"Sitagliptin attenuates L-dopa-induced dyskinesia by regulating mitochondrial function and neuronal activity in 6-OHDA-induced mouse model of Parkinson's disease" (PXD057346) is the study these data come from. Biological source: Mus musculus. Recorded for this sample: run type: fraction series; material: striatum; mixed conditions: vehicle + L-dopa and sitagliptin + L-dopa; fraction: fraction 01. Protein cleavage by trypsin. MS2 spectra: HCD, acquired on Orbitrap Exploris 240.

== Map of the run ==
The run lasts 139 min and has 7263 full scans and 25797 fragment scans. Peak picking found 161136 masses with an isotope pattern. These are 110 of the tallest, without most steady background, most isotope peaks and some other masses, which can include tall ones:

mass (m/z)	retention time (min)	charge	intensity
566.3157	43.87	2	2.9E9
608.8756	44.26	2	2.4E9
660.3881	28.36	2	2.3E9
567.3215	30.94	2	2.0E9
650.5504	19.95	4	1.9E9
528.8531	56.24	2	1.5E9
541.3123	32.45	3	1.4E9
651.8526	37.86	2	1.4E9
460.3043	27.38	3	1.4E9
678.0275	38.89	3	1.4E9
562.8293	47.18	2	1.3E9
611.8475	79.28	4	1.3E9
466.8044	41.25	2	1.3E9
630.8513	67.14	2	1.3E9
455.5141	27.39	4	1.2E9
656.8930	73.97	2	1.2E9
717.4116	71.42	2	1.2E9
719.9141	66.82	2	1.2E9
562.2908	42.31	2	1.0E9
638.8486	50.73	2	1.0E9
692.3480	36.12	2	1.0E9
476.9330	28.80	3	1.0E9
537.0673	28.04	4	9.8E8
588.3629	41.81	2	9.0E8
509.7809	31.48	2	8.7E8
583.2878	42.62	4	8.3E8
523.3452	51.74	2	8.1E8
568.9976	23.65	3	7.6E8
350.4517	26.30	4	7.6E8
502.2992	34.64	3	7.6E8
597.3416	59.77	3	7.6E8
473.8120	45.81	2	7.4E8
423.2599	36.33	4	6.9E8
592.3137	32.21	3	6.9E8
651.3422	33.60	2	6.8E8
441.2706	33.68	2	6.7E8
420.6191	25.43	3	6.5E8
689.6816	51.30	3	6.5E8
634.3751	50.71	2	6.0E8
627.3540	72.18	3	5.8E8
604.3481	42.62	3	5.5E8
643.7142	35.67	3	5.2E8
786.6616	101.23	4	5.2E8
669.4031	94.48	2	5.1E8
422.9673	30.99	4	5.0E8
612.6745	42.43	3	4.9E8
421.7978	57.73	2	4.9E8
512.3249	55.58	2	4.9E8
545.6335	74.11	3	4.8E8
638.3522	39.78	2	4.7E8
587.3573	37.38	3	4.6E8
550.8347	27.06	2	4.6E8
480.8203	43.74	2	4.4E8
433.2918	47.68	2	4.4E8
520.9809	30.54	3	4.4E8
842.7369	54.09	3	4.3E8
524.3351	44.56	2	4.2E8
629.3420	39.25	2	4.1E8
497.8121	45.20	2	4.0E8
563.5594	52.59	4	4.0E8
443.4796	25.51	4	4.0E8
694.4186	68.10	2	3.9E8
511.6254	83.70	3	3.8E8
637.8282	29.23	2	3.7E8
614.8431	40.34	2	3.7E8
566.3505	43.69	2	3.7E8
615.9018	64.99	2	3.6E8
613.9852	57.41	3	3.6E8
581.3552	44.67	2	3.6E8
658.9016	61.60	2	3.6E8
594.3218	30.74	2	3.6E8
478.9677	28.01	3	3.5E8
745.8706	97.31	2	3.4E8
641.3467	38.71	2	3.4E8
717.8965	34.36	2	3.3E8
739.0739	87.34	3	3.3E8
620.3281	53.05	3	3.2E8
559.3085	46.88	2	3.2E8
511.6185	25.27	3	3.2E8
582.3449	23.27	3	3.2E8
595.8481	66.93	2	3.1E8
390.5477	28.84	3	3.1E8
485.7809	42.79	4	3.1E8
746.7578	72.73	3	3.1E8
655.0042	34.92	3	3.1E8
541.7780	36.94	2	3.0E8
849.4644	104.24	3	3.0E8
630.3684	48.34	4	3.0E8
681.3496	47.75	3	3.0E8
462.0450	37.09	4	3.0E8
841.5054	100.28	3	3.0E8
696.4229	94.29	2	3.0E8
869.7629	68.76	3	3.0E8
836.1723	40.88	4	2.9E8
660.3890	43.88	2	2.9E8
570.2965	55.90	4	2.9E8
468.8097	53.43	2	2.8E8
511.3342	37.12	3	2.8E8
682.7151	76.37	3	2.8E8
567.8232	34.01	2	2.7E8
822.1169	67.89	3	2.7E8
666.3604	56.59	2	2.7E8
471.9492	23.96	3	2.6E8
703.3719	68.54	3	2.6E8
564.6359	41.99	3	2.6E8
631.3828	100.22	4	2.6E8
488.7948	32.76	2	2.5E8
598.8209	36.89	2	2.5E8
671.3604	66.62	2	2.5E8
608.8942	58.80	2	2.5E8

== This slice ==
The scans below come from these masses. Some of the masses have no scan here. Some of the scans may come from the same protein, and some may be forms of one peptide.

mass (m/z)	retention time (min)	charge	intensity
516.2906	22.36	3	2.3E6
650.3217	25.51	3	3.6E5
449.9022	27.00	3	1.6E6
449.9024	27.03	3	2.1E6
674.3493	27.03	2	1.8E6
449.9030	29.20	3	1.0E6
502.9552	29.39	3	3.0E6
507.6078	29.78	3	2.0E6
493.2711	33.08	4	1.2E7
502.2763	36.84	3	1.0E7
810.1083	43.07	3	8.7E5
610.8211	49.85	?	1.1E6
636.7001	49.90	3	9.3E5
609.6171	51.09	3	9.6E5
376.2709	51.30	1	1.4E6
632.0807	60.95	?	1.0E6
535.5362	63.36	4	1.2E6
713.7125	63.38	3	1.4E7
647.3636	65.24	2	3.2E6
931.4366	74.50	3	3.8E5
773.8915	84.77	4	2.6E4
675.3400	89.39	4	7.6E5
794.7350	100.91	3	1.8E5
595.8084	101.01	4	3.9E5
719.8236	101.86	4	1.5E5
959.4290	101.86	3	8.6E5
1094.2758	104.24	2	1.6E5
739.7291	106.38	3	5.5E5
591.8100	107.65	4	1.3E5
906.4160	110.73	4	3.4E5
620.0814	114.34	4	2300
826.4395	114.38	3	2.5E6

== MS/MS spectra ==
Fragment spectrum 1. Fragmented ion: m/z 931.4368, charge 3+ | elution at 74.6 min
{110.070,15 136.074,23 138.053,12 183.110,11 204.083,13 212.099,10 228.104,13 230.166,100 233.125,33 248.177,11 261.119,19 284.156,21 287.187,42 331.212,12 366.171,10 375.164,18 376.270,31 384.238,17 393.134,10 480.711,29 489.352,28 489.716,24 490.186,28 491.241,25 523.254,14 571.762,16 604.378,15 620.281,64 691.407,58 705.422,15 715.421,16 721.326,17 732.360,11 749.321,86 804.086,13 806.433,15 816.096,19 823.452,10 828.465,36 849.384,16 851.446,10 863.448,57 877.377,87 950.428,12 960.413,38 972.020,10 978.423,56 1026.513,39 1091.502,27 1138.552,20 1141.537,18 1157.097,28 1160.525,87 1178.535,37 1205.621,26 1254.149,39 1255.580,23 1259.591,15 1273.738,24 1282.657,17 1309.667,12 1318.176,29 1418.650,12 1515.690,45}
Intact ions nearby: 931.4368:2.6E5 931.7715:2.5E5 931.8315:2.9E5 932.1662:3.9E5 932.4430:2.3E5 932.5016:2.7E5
What it could be:
1. [TMT6plex]-TC[Carbamidomethyl]EEQTLSVPYNDYGDSK[TMT6plex]DI: 0.99
Fragment assignments: y_3 at 604.378; y_4 at 691.407; y_5 at 806.433; y_6 at 863.448; y_7 at 1026.513; y_8 at 1141.537; y_9 at 1255.580; y_10 at 1418.650; y_11 at 1515.690; b_1 at 331.212; b_2 at 491.241; b_3 at 620.281; b_4 at 749.321; b_5 at 877.377; b_6 at 978.423; b_7 at 1091.502; b_8 at 1178.535; b_6-H2O at 960.413; b_8-H2O at 1160.525; b_9-H2O at 1259.591; a_4 at 721.326; a_5 at 849.384; a_6 at 950.428; internal-PY-CO at 233.125; internal-PY at 261.119; internal-SVP at 284.156; internal-YND at 393.134; internal-PYND at 490.186; Y immonium at 136.074; whole tag at 230.166

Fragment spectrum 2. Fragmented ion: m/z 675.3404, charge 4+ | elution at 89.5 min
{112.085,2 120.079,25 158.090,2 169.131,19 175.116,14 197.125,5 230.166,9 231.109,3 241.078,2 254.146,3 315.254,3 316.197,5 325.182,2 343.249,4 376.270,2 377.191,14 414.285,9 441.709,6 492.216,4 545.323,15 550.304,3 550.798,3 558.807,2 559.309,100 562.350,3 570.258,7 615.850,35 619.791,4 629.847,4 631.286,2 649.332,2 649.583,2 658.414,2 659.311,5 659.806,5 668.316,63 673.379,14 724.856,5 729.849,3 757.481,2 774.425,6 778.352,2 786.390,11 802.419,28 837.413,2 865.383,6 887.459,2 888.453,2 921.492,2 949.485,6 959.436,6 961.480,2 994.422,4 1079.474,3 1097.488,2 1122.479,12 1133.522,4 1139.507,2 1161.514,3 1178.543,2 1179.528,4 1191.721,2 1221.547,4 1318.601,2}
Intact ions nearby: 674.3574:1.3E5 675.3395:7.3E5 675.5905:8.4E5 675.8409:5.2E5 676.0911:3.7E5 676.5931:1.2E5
What it could be: unknown

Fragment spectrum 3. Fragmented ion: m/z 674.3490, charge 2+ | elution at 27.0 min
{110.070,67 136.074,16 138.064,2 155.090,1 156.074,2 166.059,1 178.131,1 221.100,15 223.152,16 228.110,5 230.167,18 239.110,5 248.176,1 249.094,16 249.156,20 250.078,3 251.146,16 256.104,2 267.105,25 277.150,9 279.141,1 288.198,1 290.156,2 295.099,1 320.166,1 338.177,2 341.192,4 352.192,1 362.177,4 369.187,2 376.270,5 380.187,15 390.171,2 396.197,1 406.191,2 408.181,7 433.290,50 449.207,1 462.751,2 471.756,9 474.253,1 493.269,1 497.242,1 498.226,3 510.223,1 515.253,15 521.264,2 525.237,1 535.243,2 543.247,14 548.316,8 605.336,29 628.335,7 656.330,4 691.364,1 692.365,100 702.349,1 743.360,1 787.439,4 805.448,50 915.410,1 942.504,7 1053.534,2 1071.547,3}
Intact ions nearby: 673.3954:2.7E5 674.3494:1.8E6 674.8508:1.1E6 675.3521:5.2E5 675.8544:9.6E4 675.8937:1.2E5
What it could be:
1. YLEHLSGDGK[TMT6plex]: 0.99
Fragment assignments: y_1 at 376.270; y_2 at 433.290; y_3 at 548.316; y_4 at 605.336; y_5 at 692.365; y_6 at 805.448; y_7 at 942.504; y_7++ at 471.756; y_8 at 1071.547; b_2 at 277.150; b_3 at 406.191; b_4 at 543.247; b_5 at 656.330; b_6 at 743.360; b_8 at 915.410; y_5-NH3++ at 338.177; y_6-H2O at 787.439; y_7-H2O++ at 462.751; y_8-H2O at 1053.534; b_4-H2O at 525.237; a_2 at 249.156; a_4 at 515.253; a_5 at 628.335; internal-HL-CO at 223.152; internal-EH-CO at 239.110; internal-EH-H2O at 249.094; internal-HL at 251.146; internal-EH at 267.105; internal-LEH-H2O at 362.177; internal-LEH at 380.187; internal-LEHL at 493.269; H immonium at 110.070; Y immonium at 136.074; whole tag at 230.167

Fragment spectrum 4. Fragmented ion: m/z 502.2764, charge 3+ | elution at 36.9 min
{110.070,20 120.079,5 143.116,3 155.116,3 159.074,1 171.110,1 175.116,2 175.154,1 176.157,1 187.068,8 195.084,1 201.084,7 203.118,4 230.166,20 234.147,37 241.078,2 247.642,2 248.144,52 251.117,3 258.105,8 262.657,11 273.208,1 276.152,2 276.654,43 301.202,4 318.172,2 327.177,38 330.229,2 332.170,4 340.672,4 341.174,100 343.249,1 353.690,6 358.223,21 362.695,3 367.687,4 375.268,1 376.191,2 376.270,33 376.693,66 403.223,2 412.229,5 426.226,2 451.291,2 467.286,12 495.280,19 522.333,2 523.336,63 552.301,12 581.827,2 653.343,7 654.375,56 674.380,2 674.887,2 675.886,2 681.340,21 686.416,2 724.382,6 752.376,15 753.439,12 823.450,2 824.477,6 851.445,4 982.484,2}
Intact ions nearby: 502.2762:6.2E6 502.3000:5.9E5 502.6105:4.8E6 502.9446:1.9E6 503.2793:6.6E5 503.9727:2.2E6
What it could be:
1. [TMT6plex]-AGHGEAVMFK[TMT6plex]: 0.99
Fragment assignments: y_1 at 376.270; y_2 at 523.336; y_3 at 654.375; y_4 at 753.439; y_5 at 824.477; b_1 at 301.202; b_2 at 358.223; b_3 at 495.280; b_3++ at 248.144; b_4 at 552.301; b_4++ at 276.654; b_5 at 681.340; b_5++ at 341.174; b_6 at 752.376; b_6++ at 376.693; b_7 at 851.445; b_7++ at 426.226; b_8 at 982.484; b_5-H2O++ at 332.170; b_6-H2O++ at 367.687; a_1 at 273.208; a_2 at 330.229; a_3 at 467.286; a_5 at 653.343; a_6 at 724.382; a_7 at 823.450; internal-AV-CO at 143.116; internal-GE-CO at 159.074; internal-AV at 171.110; internal-GE at 187.068; internal-GH at 195.084; internal-EA at 201.084; internal-GEA at 258.105; H immonium at 110.070; F immonium at 120.079; whole tag at 230.166

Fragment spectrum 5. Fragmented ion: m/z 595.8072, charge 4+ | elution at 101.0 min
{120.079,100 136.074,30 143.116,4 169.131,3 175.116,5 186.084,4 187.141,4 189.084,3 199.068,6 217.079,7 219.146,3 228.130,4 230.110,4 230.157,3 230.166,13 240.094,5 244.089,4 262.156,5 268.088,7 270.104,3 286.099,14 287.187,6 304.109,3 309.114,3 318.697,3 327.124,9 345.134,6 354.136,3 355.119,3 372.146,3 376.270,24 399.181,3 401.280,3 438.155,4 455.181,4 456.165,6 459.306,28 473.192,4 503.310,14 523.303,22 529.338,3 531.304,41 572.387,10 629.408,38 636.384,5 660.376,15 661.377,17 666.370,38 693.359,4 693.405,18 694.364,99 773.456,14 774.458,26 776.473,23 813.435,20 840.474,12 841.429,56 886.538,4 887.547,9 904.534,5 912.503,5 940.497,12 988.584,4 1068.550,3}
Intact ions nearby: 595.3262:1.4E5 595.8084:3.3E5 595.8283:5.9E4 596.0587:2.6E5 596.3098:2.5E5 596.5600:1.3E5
What it could be:
1. [TMT6plex]-GPFYFVQGADTQFGLM[Oxidation]K[TMT6plex]: 0.99
Fragment assignments: y_1 at 376.270; y_2 at 523.303; y_2++ at 262.156; y_3 at 636.384; y_3++ at 318.697; y_4 at 693.405; y_5 at 840.474; b_1 at 287.187; b_3 at 531.304; b_4 at 694.364; b_5 at 841.429; b_6 at 940.497; b_7 at 1068.550; y_2-CH4SO at 459.306; y_2-CH4SO++ at 230.157; y_3-CH4SO at 572.387; y_4-CH4SO at 629.408; y_5-CH4SO at 776.473; y_6-CH4SO at 904.534; a_3 at 503.310; a_4 at 666.370; a_5 at 813.435; a_6 at 912.503; internal-QG at 186.084; internal-DT-CO at 189.084; internal-DT-H2O at 199.068; internal-DT at 217.079; internal-VQ at 228.130; internal-TQ at 230.110; internal-GAD at 244.089; internal-DTQ-H2O at 327.124; internal-DTQ at 345.134; internal-QGAD at 372.146; F immonium at 120.079; Y immonium at 136.074; whole tag at 230.166

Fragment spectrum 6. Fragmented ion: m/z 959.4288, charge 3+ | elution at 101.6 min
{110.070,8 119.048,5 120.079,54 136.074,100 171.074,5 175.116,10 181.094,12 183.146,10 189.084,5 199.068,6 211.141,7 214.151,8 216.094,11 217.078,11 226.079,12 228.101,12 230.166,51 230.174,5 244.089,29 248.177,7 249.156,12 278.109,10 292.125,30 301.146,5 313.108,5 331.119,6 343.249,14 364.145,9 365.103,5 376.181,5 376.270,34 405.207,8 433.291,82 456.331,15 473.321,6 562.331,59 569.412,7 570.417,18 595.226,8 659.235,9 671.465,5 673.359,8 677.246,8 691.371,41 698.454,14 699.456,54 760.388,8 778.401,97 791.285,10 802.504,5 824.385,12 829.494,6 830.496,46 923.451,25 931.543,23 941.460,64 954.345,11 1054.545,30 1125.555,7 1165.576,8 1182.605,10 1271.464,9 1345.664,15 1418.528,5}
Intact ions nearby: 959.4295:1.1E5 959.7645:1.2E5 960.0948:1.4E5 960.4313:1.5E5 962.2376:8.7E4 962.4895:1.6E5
What it could be:
1. NESC[Carbamidomethyl]SVNYTTDFIYQLYSEEGK[TMT6plex]: 0.99
Fragment assignments: y_1 at 376.270; y_2 at 433.291; y_3 at 562.331; y_4 at 691.371; y_5 at 778.401; y_6 at 941.460; y_7 at 1054.545; y_8 at 1182.605; y_9 at 1345.664; b_2 at 244.089; b_3 at 331.119; b_6 at 677.246; b_7 at 791.285; b_8 at 954.345; b_11 at 1271.464; b_12 at 1418.528; y_4-H2O at 673.359; y_5-H2O at 760.388; y_6-H2O at 923.451; y_8-NH3 at 1165.576; b_2-H2O at 226.079; b_3-H2O at 313.108; b_6-H2O at 659.235; a_2 at 216.094; internal-ES-CO at 189.084; internal-ES-H2O at 199.068; internal-ES at 217.078; internal-NY at 278.109; internal-YQ at 292.125; internal-SVN at 301.146; internal-TDF at 364.145; internal-DFI at 376.181; internal-IYQ at 405.207; F immonium at 120.079; Y immonium at 136.074; whole tag at 230.166

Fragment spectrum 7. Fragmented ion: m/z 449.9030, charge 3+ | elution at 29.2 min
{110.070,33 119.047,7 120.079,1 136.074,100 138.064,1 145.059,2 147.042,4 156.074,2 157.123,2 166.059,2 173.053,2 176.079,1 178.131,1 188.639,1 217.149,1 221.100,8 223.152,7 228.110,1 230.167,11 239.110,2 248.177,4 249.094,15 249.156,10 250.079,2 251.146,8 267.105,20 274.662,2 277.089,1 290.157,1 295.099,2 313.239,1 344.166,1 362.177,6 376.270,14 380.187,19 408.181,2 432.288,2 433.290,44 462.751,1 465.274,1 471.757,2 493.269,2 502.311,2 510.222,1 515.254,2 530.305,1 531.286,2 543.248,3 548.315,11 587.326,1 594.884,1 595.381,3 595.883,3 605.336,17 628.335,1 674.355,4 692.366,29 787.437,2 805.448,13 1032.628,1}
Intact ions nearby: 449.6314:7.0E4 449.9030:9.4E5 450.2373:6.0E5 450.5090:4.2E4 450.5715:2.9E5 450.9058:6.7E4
The same neutral mass as scan 3, in a different charge state, but 2 min later. Shared peaks include scan 3's b_4, y_1, y_2, y_3, y_4, y_5, y_6 and y_7++.
What it could be:
1. YLEHLSGDGK[TMT6plex]: 0.99
Fragment assignments: y_1 at 376.270; y_1++ at 188.639; y_2 at 433.290; y_2++ at 217.149; y_3 at 548.315; y_3++ at 274.662; y_4 at 605.336; y_5 at 692.366; y_6 at 805.448; y_7++ at 471.757; b_4 at 543.248; y_3-H2O at 530.305; y_3-NH3 at 531.286; y_4-H2O at 587.326; y_5-H2O at 674.355; y_6-H2O at 787.437; y_7-H2O++ at 462.751; a_2 at 249.156; a_4 at 515.254; internal-SG at 145.059; internal-GD at 173.053; internal-HL-CO at 223.152; internal-EH-CO at 239.110; internal-EH-H2O at 249.094; internal-HL at 251.146; internal-EH at 267.105; internal-LEH-H2O at 362.177; internal-LEH at 380.187; internal-LEHL at 493.269; H immonium at 110.070; Y immonium at 136.074; whole tag at 230.167

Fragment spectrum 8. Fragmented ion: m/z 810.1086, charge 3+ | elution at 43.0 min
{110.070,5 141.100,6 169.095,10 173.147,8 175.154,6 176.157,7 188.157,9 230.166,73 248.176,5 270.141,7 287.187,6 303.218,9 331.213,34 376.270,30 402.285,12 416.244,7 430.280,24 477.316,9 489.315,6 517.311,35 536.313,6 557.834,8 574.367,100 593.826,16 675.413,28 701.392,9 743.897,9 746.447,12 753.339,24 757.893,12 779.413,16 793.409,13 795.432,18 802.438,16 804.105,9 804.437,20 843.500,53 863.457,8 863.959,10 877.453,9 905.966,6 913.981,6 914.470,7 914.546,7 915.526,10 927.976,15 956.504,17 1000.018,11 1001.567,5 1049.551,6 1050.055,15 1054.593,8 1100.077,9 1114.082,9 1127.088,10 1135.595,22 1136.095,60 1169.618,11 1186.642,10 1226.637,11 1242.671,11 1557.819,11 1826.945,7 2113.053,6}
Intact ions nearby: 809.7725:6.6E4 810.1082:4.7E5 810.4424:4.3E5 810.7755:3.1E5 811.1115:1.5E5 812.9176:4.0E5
What it could be:
1. [TMT6plex]-TVSPSTIRDGPSSAPATPTK[TMT6plex]: 0.99
Fragment assignments: y_1 at 376.270; y_2 at 477.316; y_3 at 574.367; y_4 at 675.413; y_5 at 746.447; y_6 at 843.500; y_8 at 1001.567; y_11 at 1242.671; y_17++ at 956.504; y_18++ at 1000.018; y_19++ at 1049.551; b_1 at 331.213; b_2 at 430.280; b_3 at 517.311; b_5 at 701.392; b_6 at 802.438; b_7 at 915.526; b_8++ at 536.313; b_9 at 1186.642; b_9++ at 593.826; b_13++ at 757.893; b_14++ at 793.409; b_16++ at 877.453; b_17++ at 927.976; b_8-NH3 at 1054.593; b_9-NH3 at 1169.618; b_10-NH3 at 1226.637; a_1 at 303.218; a_2 at 402.285; a_3 at 489.315; precursor-H2O+++ at 804.105; precursor-NH3+++ at 804.437; internal-AP-CO at 141.100; internal-AP at 169.095; internal-PAT at 270.141; whole tag at 230.166; y_19++ M+1 at 1050.055

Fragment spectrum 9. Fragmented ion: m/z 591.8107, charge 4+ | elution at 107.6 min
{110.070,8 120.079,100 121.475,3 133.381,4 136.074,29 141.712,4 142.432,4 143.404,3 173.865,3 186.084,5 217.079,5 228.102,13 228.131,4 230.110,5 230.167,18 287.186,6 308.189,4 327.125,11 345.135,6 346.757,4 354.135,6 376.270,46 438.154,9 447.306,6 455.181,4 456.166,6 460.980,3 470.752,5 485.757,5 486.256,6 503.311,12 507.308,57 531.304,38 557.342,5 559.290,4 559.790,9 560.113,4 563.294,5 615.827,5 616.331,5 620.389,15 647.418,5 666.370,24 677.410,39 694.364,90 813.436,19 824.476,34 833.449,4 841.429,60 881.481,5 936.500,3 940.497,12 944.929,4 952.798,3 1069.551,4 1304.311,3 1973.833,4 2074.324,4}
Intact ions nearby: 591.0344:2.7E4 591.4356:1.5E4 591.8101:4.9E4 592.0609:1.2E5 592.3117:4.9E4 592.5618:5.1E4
Against scan 5, this peptide measures about 15.99 Da lighter. Recurring here: scan 5's b_1, b_3, b_4, b_5, b_6 and y_1. Shifted by that mass: that scan's y_2 to 507.308, y_3 to 620.389, y_4 to 677.410, y_5 to 824.476.
What it could be:
1. [TMT6plex]-GPFYFVQGADTQFGLMK[TMT6plex]: 0.99
Fragment assignments: y_1 at 376.270; y_2 at 507.308; y_3 at 620.389; y_4 at 677.410; y_5 at 824.476; b_1 at 287.186; b_3 at 531.304; b_4 at 694.364; b_5 at 841.429; b_6 at 940.497; a_3 at 503.311; a_4 at 666.370; a_5 at 813.436; internal-QG at 186.084; internal-DT at 217.079; internal-VQ at 228.131; internal-TQ at 230.110; internal-DTQ-H2O at 327.125; internal-DTQ at 345.135; F immonium at 120.079; Y immonium at 136.074; whole tag at 230.167

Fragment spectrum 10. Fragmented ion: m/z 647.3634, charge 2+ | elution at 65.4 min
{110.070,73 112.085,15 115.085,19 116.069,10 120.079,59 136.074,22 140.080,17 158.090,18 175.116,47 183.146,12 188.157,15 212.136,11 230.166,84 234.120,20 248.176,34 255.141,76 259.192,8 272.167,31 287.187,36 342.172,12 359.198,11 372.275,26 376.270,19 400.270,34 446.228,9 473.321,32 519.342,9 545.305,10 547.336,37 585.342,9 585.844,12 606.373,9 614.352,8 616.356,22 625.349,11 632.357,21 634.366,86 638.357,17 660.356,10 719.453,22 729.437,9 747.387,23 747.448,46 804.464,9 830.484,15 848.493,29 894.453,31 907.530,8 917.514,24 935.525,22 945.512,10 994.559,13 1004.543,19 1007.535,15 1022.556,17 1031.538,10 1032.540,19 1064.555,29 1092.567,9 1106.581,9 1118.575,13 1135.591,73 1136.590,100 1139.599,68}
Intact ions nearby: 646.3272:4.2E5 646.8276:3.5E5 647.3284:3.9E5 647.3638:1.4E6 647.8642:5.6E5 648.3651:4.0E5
What it could be:
1. [TMT6plex]-GLFSLTSSPR: 0.99
Fragment assignments: y_1 at 175.116; y_2 at 272.167; y_3 at 359.198; y_4 at 446.228; y_6 at 660.356; y_7 at 747.387; y_8 at 894.453; y_9 at 1007.535; b_1 at 287.187; b_2 at 400.270; b_3 at 547.336; b_4 at 634.366; b_5 at 747.448; b_6 at 848.493; b_7 at 935.525; b_8 at 1022.556; y_1-NH3 at 158.090; y_2-NH3 at 255.141; y_3-NH3 at 342.172; b_4-H2O at 616.356; b_5-H2O at 729.437; b_6-H2O at 830.484; b_7-H2O at 917.514; b_8-H2O at 1004.543; a_1 at 259.192; a_2 at 372.275; a_3 at 519.342; a_4 at 606.373; a_5 at 719.453; a_7 at 907.530; a_8 at 994.559; precursor-H2O++ at 638.357; R-NH3 immonium at 112.085; F immonium at 120.079; whole tag at 230.166

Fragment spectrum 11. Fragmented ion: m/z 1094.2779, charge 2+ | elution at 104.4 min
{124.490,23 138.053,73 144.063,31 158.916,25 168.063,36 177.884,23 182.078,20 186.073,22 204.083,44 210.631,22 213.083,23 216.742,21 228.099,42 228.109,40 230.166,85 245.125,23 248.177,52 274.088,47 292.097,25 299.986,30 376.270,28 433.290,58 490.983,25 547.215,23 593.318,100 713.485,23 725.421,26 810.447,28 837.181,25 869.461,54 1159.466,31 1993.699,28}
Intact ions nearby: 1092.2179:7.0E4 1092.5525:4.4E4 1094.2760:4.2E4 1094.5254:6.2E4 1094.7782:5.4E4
What it could be: none found

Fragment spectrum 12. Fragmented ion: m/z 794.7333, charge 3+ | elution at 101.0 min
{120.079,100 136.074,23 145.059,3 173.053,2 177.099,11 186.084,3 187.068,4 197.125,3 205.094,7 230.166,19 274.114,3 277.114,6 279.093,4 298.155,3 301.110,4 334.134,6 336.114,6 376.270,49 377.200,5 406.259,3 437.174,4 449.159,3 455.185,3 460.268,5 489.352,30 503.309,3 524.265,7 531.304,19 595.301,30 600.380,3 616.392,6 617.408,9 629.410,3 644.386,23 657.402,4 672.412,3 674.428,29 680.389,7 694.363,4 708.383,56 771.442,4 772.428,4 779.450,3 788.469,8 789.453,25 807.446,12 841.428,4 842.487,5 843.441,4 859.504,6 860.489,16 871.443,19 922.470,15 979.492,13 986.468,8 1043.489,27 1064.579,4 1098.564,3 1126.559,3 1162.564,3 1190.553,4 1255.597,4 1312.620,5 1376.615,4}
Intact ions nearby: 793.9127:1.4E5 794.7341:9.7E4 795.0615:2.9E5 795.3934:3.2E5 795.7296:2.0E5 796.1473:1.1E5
What it could be:
1. [TMT6plex]-M[Oxidation]FAIYDGFEGFANGQIK[TMT6plex]: 0.99
Fragment assignments: y_1 at 376.270; y_2 at 489.352; y_3 at 617.408; y_4 at 674.428; y_5 at 788.469; y_6 at 859.504; b_1 at 377.200; b_2 at 524.265; b_3 at 595.301; b_4 at 708.383; b_5 at 871.443; b_6 at 986.468; b_7 at 1043.489; b_8 at 1190.553; b_10 at 1376.615; y_3-NH3 at 600.380; y_4-NH3 at 657.402; y_5-NH3 at 771.442; y_6-NH3 at 842.487; b_2-CH4SO at 460.268; b_3-CH4SO at 531.304; b_4-CH4SO at 644.386; b_5-CH4SO at 807.446; b_6-CH4SO at 922.470; b_7-CH4SO at 979.492; b_8-CH4SO at 1126.559; b_9-CH4SO at 1255.597; b_10-CH4SO at 1312.620; a_4 at 680.389; a_8 at 1162.564; internal-DG-CO at 145.059; internal-DG at 173.053; internal-GF-CO at 177.099; internal-AN at 186.084; internal-EG at 187.068; internal-GF at 205.094; internal-FE at 277.114; internal-YD at 279.093; internal-GFE at 334.134; internal-YDG at 336.114; internal-DGFE at 449.159; F immonium at 120.079; Y immonium at 136.074; whole tag at 230.166

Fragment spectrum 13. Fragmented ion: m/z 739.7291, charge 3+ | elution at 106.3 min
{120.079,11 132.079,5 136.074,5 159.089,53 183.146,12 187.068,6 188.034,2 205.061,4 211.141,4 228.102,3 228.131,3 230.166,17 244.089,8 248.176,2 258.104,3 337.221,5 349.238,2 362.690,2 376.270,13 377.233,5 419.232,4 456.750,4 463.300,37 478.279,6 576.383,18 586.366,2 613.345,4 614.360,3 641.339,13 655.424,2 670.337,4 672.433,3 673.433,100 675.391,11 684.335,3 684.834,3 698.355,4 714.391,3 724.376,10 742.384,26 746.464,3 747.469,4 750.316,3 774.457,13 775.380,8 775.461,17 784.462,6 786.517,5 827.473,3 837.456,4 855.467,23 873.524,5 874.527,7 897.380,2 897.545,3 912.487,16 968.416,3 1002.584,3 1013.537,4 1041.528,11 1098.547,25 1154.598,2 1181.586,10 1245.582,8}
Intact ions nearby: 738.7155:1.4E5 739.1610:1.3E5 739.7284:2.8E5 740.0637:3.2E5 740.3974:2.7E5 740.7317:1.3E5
What it could be:
1. [TMT6plex]-FTYTLGEGM[Oxidation]WLPLSK[TMT6plex]: 0.99
Fragment assignments: y_1 at 376.270; y_2 at 463.300; y_3 at 576.383; y_4 at 673.433; y_4++ at 337.221; y_5 at 786.517; b_1 at 377.233; b_2 at 478.279; b_3 at 641.339; b_4 at 742.384; b_5 at 855.467; b_6 at 912.487; b_7 at 1041.528; b_8 at 1098.547; b_9 at 1245.582; y_4-H2O at 655.424; b_4-H2O at 724.376; b_5-H2O at 837.456; b_9-CH4SO at 1181.586; a_1 at 349.238; a_3 at 613.345; a_4 at 714.391; a_5 at 827.473; a_7 at 1013.537; internal-LP-CO at 183.146; internal-GE at 187.068; internal-GM[Oxidation] at 205.061; internal-LP at 211.141; internal-GEG at 244.089; F immonium at 120.079; Y immonium at 136.074; W immonium at 159.089; whole tag at 230.166

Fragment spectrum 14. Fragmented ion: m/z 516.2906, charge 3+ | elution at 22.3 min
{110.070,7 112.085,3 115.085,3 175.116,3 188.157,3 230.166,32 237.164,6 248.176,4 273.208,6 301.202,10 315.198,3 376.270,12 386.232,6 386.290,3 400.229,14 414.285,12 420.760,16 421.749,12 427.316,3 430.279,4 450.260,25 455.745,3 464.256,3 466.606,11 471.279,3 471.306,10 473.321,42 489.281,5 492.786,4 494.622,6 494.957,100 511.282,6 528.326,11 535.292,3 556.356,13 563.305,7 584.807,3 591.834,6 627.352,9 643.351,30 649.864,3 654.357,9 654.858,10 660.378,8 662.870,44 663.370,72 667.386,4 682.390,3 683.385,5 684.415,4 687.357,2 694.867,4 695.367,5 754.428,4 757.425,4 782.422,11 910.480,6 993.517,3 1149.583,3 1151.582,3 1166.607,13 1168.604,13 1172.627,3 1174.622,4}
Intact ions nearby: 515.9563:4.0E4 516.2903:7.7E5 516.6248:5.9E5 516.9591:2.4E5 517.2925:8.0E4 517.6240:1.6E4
What it could be:
1. [TMT6plex]-AINDRQM[Oxidation]PK[TMT6plex]: 0.99
Fragment assignments: y_1 at 376.270; y_2 at 473.321; y_2++ at 237.164; b_1 at 301.202; b_2 at 414.285; b_3 at 528.326; b_4 at 643.351; b_5++ at 400.229; b_6++ at 464.256; y_3-CH4SO at 556.356; y_4-CH4SO at 684.415; b_5-NH3 at 782.422; b_6-NH3 at 910.480; b_6-NH3++ at 455.745; a_1 at 273.208; a_2 at 386.290; precursor-CH4SO+++ at 494.957; R-NH3 immonium at 112.085; whole tag at 230.166

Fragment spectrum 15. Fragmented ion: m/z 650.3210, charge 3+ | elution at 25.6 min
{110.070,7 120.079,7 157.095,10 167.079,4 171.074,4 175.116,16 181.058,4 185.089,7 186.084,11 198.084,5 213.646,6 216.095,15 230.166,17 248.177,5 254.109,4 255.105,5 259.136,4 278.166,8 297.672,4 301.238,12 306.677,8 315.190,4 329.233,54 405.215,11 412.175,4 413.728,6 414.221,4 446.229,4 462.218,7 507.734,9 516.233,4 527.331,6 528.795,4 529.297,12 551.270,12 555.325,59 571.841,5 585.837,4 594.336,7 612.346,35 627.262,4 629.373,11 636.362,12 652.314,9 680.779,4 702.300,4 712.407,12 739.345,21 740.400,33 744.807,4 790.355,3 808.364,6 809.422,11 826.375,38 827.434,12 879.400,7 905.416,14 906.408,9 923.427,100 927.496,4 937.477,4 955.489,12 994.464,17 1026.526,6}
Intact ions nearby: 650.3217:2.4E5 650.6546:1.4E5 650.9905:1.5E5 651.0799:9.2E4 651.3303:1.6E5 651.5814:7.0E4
What it could be:
1. [TMT6plex]-VPEGQSQAPSSTSTSTR: 0.99
Fragment assignments: y_1 at 175.116; y_5 at 551.270; y_6 at 652.314; y_7 at 739.345; y_8 at 826.375; y_9 at 923.427; y_9++ at 462.218; y_10 at 994.464; b_1 at 329.233; b_3 at 555.325; b_4 at 612.346; b_5 at 740.400; b_6 at 827.434; b_7 at 955.489; b_8 at 1026.526; y_2-NH3 at 259.136; y_4-H2O at 446.229; y_8-H2O at 808.364; y_9-H2O at 905.416; y_9-NH3 at 906.408; b_4-H2O at 594.336; b_6-H2O at 809.422; b_7-H2O at 937.477; a_1 at 301.238; a_3 at 527.331; a_5 at 712.407; a_7 at 927.496; internal-PS-CO at 157.095; internal-PS-H2O at 167.079; internal-PS at 185.089; internal-GQ at 186.084; internal-QS-H2O at 198.084; internal-QS at 216.095; internal-PEGQ at 412.175; internal-PEGQSQ at 627.262; whole tag at 230.166

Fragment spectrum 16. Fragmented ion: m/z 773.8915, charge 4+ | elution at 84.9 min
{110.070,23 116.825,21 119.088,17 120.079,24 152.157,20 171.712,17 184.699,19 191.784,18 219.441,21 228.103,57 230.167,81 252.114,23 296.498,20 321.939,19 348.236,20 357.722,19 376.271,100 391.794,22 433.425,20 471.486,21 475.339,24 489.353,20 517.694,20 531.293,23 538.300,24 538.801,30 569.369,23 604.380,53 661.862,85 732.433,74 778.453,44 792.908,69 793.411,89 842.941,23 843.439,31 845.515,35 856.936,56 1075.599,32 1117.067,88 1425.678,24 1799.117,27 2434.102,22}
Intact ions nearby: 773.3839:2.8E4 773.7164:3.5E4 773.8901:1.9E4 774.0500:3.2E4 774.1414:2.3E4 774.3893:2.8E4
What it could be:
1. [TMT6plex]-SYLEK[TMT6plex]QDFDQMM[Oxidation]QEIQEVK[TMT6plex]: 0.50
2. [TMT6plex]-SYLEK[TMT6plex]QDFDQM[Oxidation]MQEIQEVK[TMT6plex]: 0.35
The site of the modification is ambiguous.
Fragment assignments for the leading candidate: y_1 at 376.271; y_2 at 475.339; y_3 at 604.380; y_4 at 732.433; y_5 at 845.515; b_7++ at 661.862; b_9++ at 792.908; b_10++ at 856.936; F immonium at 120.079; whole tag at 230.167; b_9++ M+1 at 793.411

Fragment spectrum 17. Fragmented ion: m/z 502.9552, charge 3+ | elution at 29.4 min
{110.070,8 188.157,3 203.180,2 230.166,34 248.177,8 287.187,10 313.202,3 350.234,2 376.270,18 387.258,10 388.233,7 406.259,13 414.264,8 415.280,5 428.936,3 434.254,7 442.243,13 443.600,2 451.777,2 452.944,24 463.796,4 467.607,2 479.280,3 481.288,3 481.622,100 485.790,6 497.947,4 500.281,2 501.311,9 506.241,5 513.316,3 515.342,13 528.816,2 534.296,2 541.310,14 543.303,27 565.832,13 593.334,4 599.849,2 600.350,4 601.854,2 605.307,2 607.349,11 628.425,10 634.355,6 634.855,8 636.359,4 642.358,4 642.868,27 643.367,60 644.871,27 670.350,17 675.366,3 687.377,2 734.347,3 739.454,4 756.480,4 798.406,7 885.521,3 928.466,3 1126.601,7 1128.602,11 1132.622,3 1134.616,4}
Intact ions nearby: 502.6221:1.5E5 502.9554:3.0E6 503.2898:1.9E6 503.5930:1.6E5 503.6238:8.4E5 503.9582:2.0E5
What it could be:
1. [TMT6plex]-M[Oxidation]EVEQLRK[TMT6plex]: 0.90
Fragment assignments: y_1 at 376.270; y_4++ at 387.258; y_5++ at 451.777; y_6++ at 501.311; y_7++ at 565.832; b_2 at 506.241; b_3 at 605.307; b_4 at 734.347; y_2-NH3 at 515.342; y_3-NH3 at 628.425; y_4-NH3 at 756.480; y_5-NH3 at 885.521; b_2-CH4SO at 442.243; b_3-CH4SO at 541.310; b_4-CH4SO at 670.350; b_5-CH4SO at 798.406; precursor-CH4SO+++ at 481.622; whole tag at 230.166

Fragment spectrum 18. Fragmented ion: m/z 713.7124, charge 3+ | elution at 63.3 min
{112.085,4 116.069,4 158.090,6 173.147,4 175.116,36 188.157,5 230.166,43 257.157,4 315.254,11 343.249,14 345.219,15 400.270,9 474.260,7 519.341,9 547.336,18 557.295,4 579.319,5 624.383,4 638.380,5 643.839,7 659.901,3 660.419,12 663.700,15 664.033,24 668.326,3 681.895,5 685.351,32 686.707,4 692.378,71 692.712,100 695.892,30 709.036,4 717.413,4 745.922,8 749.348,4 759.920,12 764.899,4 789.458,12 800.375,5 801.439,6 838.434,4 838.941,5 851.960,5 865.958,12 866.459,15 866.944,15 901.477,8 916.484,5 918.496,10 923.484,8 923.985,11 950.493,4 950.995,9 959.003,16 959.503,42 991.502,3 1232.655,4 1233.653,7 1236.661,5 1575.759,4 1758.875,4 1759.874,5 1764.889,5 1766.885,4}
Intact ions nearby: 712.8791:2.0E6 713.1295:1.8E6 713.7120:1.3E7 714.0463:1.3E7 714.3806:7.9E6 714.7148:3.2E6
What it could be:
1. [TMT6plex]-LGFLEEK[TMT6plex]DQM[Oxidation]EAVR: 0.99
Fragment assignments: y_1 at 175.116; y_3 at 345.219; y_4 at 474.260; y_6 at 749.348; b_1 at 343.249; b_2 at 400.270; b_3 at 547.336; b_4 at 660.419; b_5 at 789.458; b_6 at 918.496; b_7++ at 638.380; b_8++ at 695.892; b_9++ at 759.920; y_1-NH3 at 158.090; y_2-NH3 at 257.157; y_5-CH4SO at 557.295; y_6-CH4SO at 685.351; y_7-CH4SO at 800.375; y_11-NH3 at 1575.759; a_1 at 315.254; a_3 at 519.341; precursor-CH4SO+++ at 692.378; R-NH3 immonium at 112.085; whole tag at 230.166; precursor-CH4SO+++ M+1 at 692.712

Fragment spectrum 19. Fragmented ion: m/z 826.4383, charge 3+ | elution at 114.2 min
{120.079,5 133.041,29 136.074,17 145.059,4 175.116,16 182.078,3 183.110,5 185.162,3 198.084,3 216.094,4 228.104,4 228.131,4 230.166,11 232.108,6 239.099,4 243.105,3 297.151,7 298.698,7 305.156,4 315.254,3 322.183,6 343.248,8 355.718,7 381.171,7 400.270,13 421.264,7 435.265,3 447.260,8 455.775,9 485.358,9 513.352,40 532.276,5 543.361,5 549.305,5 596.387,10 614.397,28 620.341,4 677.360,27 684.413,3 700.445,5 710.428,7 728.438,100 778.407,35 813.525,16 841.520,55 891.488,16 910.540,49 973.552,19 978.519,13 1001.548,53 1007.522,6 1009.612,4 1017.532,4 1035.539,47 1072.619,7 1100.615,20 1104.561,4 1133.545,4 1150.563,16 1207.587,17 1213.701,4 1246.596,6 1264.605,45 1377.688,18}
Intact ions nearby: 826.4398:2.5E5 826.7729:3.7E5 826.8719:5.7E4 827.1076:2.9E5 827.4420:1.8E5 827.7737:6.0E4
What it could be:
1. [TMT6plex]-LGITNLC[Carbamidomethyl]VIGGDGSLTGANLFR: 0.99
Fragment assignments: y_1 at 175.116; y_2 at 322.183; y_3 at 435.265; y_4 at 549.305; y_5 at 620.341; y_6 at 677.360; y_7 at 778.407; y_8 at 891.488; y_9 at 978.519; y_10 at 1035.539; y_11 at 1150.563; y_12 at 1207.587; y_13 at 1264.605; y_14 at 1377.688; b_1 at 343.248; b_2 at 400.270; b_3 at 513.352; b_4 at 614.397; b_5 at 728.438; b_6 at 841.520; b_7 at 1001.548; b_8 at 1100.615; b_9 at 1213.701; y_2-NH3 at 305.156; y_4-NH3 at 532.276; y_10-H2O at 1017.532; y_11-NH3 at 1133.545; y_13-H2O at 1246.596; b_4-H2O at 596.387; b_5-H2O at 710.428; a_1 at 315.254; a_3 at 485.358; a_5 at 700.445; a_6 at 813.525; a_7 at 973.552; a_8 at 1072.619; internal-GS at 145.059; internal-TN-H2O at 198.084; internal-TN at 216.094; internal-NL at 228.131; internal-GAN at 243.105; F immonium at 120.079; C(cam) immonium at 133.041; whole tag at 230.166

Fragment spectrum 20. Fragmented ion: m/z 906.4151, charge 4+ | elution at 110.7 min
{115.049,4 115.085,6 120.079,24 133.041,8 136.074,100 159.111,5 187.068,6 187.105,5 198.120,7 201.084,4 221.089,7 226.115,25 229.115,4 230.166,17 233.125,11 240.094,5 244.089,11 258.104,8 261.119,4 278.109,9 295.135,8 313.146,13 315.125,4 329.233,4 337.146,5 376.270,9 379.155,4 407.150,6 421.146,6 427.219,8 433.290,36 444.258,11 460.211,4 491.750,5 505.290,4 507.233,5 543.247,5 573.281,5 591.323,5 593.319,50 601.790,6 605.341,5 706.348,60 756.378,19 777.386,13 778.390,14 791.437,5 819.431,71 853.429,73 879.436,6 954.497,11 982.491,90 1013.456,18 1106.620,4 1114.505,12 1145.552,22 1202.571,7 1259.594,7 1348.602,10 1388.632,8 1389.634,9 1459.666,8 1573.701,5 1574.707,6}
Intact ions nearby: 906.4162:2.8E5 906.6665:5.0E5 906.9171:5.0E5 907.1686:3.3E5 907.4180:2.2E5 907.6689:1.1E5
What it could be:
1. [TMT6plex]-VDFDLYYGGEAFSVEQPQSFTC[Carbamidomethyl]PYC[Carbamidomethyl]GK[TMT6plex]: 0.99
Fragment assignments: y_1 at 376.270; y_2 at 433.290; y_3 at 593.319; y_4 at 756.378; y_5 at 853.429; y_5++ at 427.219; y_6 at 1013.456; y_6++ at 507.233; y_7 at 1114.505; y_9 at 1348.602; y_11 at 1573.701; b_1 at 329.233; b_2 at 444.258; b_3 at 591.323; b_4 at 706.348; b_5 at 819.431; b_6 at 982.491; b_7 at 1145.552; b_8 at 1202.571; b_9 at 1259.594; b_10 at 1388.632; b_11 at 1459.666; a_5 at 791.437; a_6 at 954.497; internal-GG at 115.049; internal-SV-CO at 159.111; internal-GE at 187.068; internal-SV at 187.105; internal-QP-CO at 198.120; internal-EA at 201.084; internal-YG at 221.089; internal-QP at 226.115; internal-DL at 229.115; internal-PY-CO at 233.125; internal-EQ-H2O at 240.094; internal-GGE at 244.089; internal-EQ at 258.104; internal-PY at 261.119; internal-YGG at 278.109; internal-PQS-H2O at 295.135; internal-PQS at 313.146; internal-GGEA at 315.125; internal-YGGE at 407.150; internal-C[Carbamidomethyl]PY at 421.146; internal-PQSF at 460.211; F immonium at 120.079; C(cam) immonium at 133.041; Y immonium at 136.074; whole tag at 230.166; b_10 M+1 at 1389.634; y_11 M+1 at 1574.707

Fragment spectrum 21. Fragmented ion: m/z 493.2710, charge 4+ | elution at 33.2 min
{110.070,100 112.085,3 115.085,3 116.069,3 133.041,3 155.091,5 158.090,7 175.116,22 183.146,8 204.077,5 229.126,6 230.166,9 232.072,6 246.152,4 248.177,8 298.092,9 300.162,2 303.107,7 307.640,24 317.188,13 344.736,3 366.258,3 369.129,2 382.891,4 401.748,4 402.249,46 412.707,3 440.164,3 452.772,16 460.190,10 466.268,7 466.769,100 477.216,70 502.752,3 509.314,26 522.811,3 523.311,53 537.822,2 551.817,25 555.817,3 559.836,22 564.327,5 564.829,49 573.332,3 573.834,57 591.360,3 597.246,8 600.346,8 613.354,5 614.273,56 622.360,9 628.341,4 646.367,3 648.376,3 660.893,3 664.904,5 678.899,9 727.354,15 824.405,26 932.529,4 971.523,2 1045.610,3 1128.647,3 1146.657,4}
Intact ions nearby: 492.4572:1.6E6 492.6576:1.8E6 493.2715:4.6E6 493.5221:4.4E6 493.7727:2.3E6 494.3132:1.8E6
What it could be:
1. [TMT6plex]-TK[TMT6plex]DELTPLHC[Carbamidomethyl]AAR: 0.99
Fragment assignments: y_1 at 175.116; y_2 at 246.152; y_3 at 317.188; y_4 at 477.216; y_5 at 614.273; y_5++ at 307.640; y_6 at 727.354; y_7 at 824.405; y_7++ at 412.707; b_2++ at 344.736; b_3++ at 402.249; b_4 at 932.529; b_4++ at 466.769; b_5 at 1045.610; b_5++ at 523.311; b_6 at 1146.657; b_6++ at 573.834; b_7++ at 622.360; b_8++ at 678.899; y_1-NH3 at 158.090; y_2-NH3 at 229.126; y_3-NH3 at 300.162; y_4-NH3 at 460.190; y_5-NH3 at 597.246; b_6-H2O at 1128.647; b_6-H2O++ at 564.829; b_7-H2O++ at 613.354; internal-C[Carbamidomethyl]A-CO at 204.077; internal-C[Carbamidomethyl]A at 232.072; internal-HC[Carbamidomethyl] at 298.092; internal-C[Carbamidomethyl]AA at 303.107; internal-HC[Carbamidomethyl]A at 369.129; internal-HC[Carbamidomethyl]AA at 440.164; H immonium at 110.070; R-NH3 immonium at 112.085; C(cam) immonium at 133.041; whole tag at 230.166

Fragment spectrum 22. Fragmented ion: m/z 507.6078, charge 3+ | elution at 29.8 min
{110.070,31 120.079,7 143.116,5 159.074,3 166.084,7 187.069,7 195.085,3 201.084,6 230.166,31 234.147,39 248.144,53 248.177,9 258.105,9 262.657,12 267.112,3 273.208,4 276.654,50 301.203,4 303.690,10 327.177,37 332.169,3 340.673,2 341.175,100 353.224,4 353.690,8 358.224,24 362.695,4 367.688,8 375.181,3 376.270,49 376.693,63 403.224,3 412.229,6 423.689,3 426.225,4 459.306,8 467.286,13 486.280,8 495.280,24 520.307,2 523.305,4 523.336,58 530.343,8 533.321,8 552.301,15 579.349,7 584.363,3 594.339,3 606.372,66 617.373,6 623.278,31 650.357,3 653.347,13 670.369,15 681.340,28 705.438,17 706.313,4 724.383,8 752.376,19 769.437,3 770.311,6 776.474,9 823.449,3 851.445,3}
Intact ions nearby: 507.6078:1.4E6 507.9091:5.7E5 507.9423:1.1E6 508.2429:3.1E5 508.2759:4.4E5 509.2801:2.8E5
Against scan 4, the neutral mass is about 15.99 Da heavier. Shared peaks include that scan's b_5, b_5++, b_6, b_6++, b_7, b_7++, y_1 and y_2. Shifted by that mass: that scan's y_3 to 670.369, y_4 to 769.437.
What it could be:
1. [TMT6plex]-AGHGEAVM[Oxidation]FK[TMT6plex]: 0.99
Fragment assignments: y_1 at 376.270; y_2 at 523.336; y_3 at 670.369; y_4 at 769.437; b_1 at 301.203; b_2 at 358.224; b_3 at 495.280; b_3++ at 248.144; b_4 at 552.301; b_4++ at 276.654; b_5 at 681.340; b_5++ at 341.175; b_6 at 752.376; b_6++ at 376.693; b_7 at 851.445; b_7++ at 426.225; y_3-CH4SO at 606.372; y_3-NH3 at 653.347; y_3-NH3++ at 327.177; y_4-CH4SO at 705.438; y_5-CH4SO at 776.474; y_5-NH3 at 823.449; y_5-NH3++ at 412.229; b_5-H2O++ at 332.169; b_6-H2O++ at 367.688; a_1 at 273.208; a_3 at 467.286; a_6 at 724.383; internal-GE-CO at 159.074; internal-GE at 187.069; internal-GH at 195.085; internal-EA at 201.084; internal-GEA at 258.105; H immonium at 110.070; F immonium at 120.079; whole tag at 230.166

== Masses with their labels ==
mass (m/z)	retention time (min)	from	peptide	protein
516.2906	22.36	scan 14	[TMT6plex]-AINDRQM[Oxidation]PK[TMT6plex]	Dpp6
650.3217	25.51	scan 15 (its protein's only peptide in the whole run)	[TMT6plex]-VPEGQSQAPSSTSTSTR	Akap13 (rests on one peptide)
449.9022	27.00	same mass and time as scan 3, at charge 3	YLEHLSGDGK[TMT6plex]	Pfkp
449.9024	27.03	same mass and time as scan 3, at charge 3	YLEHLSGDGK[TMT6plex]	Pfkp
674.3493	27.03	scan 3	YLEHLSGDGK[TMT6plex]	Pfkp
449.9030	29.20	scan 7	YLEHLSGDGK[TMT6plex]	Pfkp
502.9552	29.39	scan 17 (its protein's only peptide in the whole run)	[TMT6plex]-M[Oxidation]EVEQLRK[TMT6plex]	Gng11 (rests on one peptide)
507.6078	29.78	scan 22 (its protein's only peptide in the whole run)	[TMT6plex]-AGHGEAVM[Oxidation]FK[TMT6plex]	Padi2 (rests on one peptide)
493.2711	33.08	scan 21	[TMT6plex]-TK[TMT6plex]DELTPLHC[Carbamidomethyl]AAR	Ank1
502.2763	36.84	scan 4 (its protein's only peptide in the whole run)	[TMT6plex]-AGHGEAVMFK[TMT6plex]	Padi2 (rests on one peptide)
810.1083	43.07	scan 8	[TMT6plex]-TVSPSTIRDGPSSAPATPTK[TMT6plex]	Vcpip1
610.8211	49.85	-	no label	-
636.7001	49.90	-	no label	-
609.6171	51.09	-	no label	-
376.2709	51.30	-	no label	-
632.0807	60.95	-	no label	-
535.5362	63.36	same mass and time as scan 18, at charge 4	[TMT6plex]-LGFLEEK[TMT6plex]DQM[Oxidation]EAVR	Dpp6
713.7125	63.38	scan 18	[TMT6plex]-LGFLEEK[TMT6plex]DQM[Oxidation]EAVR	Dpp6
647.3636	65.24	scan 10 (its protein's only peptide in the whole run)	[TMT6plex]-GLFSLTSSPR	Cadm1 (rests on one peptide)
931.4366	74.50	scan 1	[TMT6plex]-TC[Carbamidomethyl]EEQTLSVPYNDYGDSK[TMT6plex]DI	Astn1
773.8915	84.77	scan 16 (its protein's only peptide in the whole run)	[TMT6plex]-SYLEK[TMT6plex]QDFDQMM[Oxidation]QEIQEVK[TMT6plex] (site uncertain)	Slc30a9 (rests on one peptide)
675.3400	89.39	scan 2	no label	-
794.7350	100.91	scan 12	[TMT6plex]-M[Oxidation]FAIYDGFEGFANGQIK[TMT6plex]	Pfkp
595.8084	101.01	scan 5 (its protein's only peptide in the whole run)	[TMT6plex]-GPFYFVQGADTQFGLM[Oxidation]K[TMT6plex]	Cpped1 (rests on one peptide)
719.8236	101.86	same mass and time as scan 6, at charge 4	NESC[Carbamidomethyl]SVNYTTDFIYQLYSEEGK[TMT6plex]	Pfkp
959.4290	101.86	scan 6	NESC[Carbamidomethyl]SVNYTTDFIYQLYSEEGK[TMT6plex]	Pfkp
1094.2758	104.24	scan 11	no label	-
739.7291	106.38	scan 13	[TMT6plex]-FTYTLGEGM[Oxidation]WLPLSK[TMT6plex]	Astn1
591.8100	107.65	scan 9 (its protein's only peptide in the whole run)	[TMT6plex]-GPFYFVQGADTQFGLMK[TMT6plex]	Cpped1 (rests on one peptide)
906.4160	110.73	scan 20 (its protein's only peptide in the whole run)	[TMT6plex]-VDFDLYYGGEAFSVEQPQSFTC[Carbamidomethyl]PYC[Carbamidomethyl]GK[TMT6plex]	Kcmf1 (rests on one peptide)
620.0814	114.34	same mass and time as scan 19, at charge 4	[TMT6plex]-LGITNLC[Carbamidomethyl]VIGGDGSLTGANLFR	Pfkp
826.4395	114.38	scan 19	[TMT6plex]-LGITNLC[Carbamidomethyl]VIGGDGSLTGANLFR	Pfkp

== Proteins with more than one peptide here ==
- Scans 1 and 13: 2 peptides of Astrotactin-1 (Astn1, Q61137). These scans cover residues 542-556 and 1283-1302 of its 1302 residues.
- Scans 3, 6, 7, 12 and 19: 4 peptides of ATP-dependent 6-phosphofructokinase, platelet type (Pfkp, Q9WUA3). These scans cover residues 15-24, 116-137, 442-458 and 637-658 of its 784 residues.
- Scans 14 and 18: 2 peptides of A-type potassium channel modulatory protein DPP6 (Dpp6, Q9Z218). These scans cover residues 524-532 and 619-632 of its 804 residues.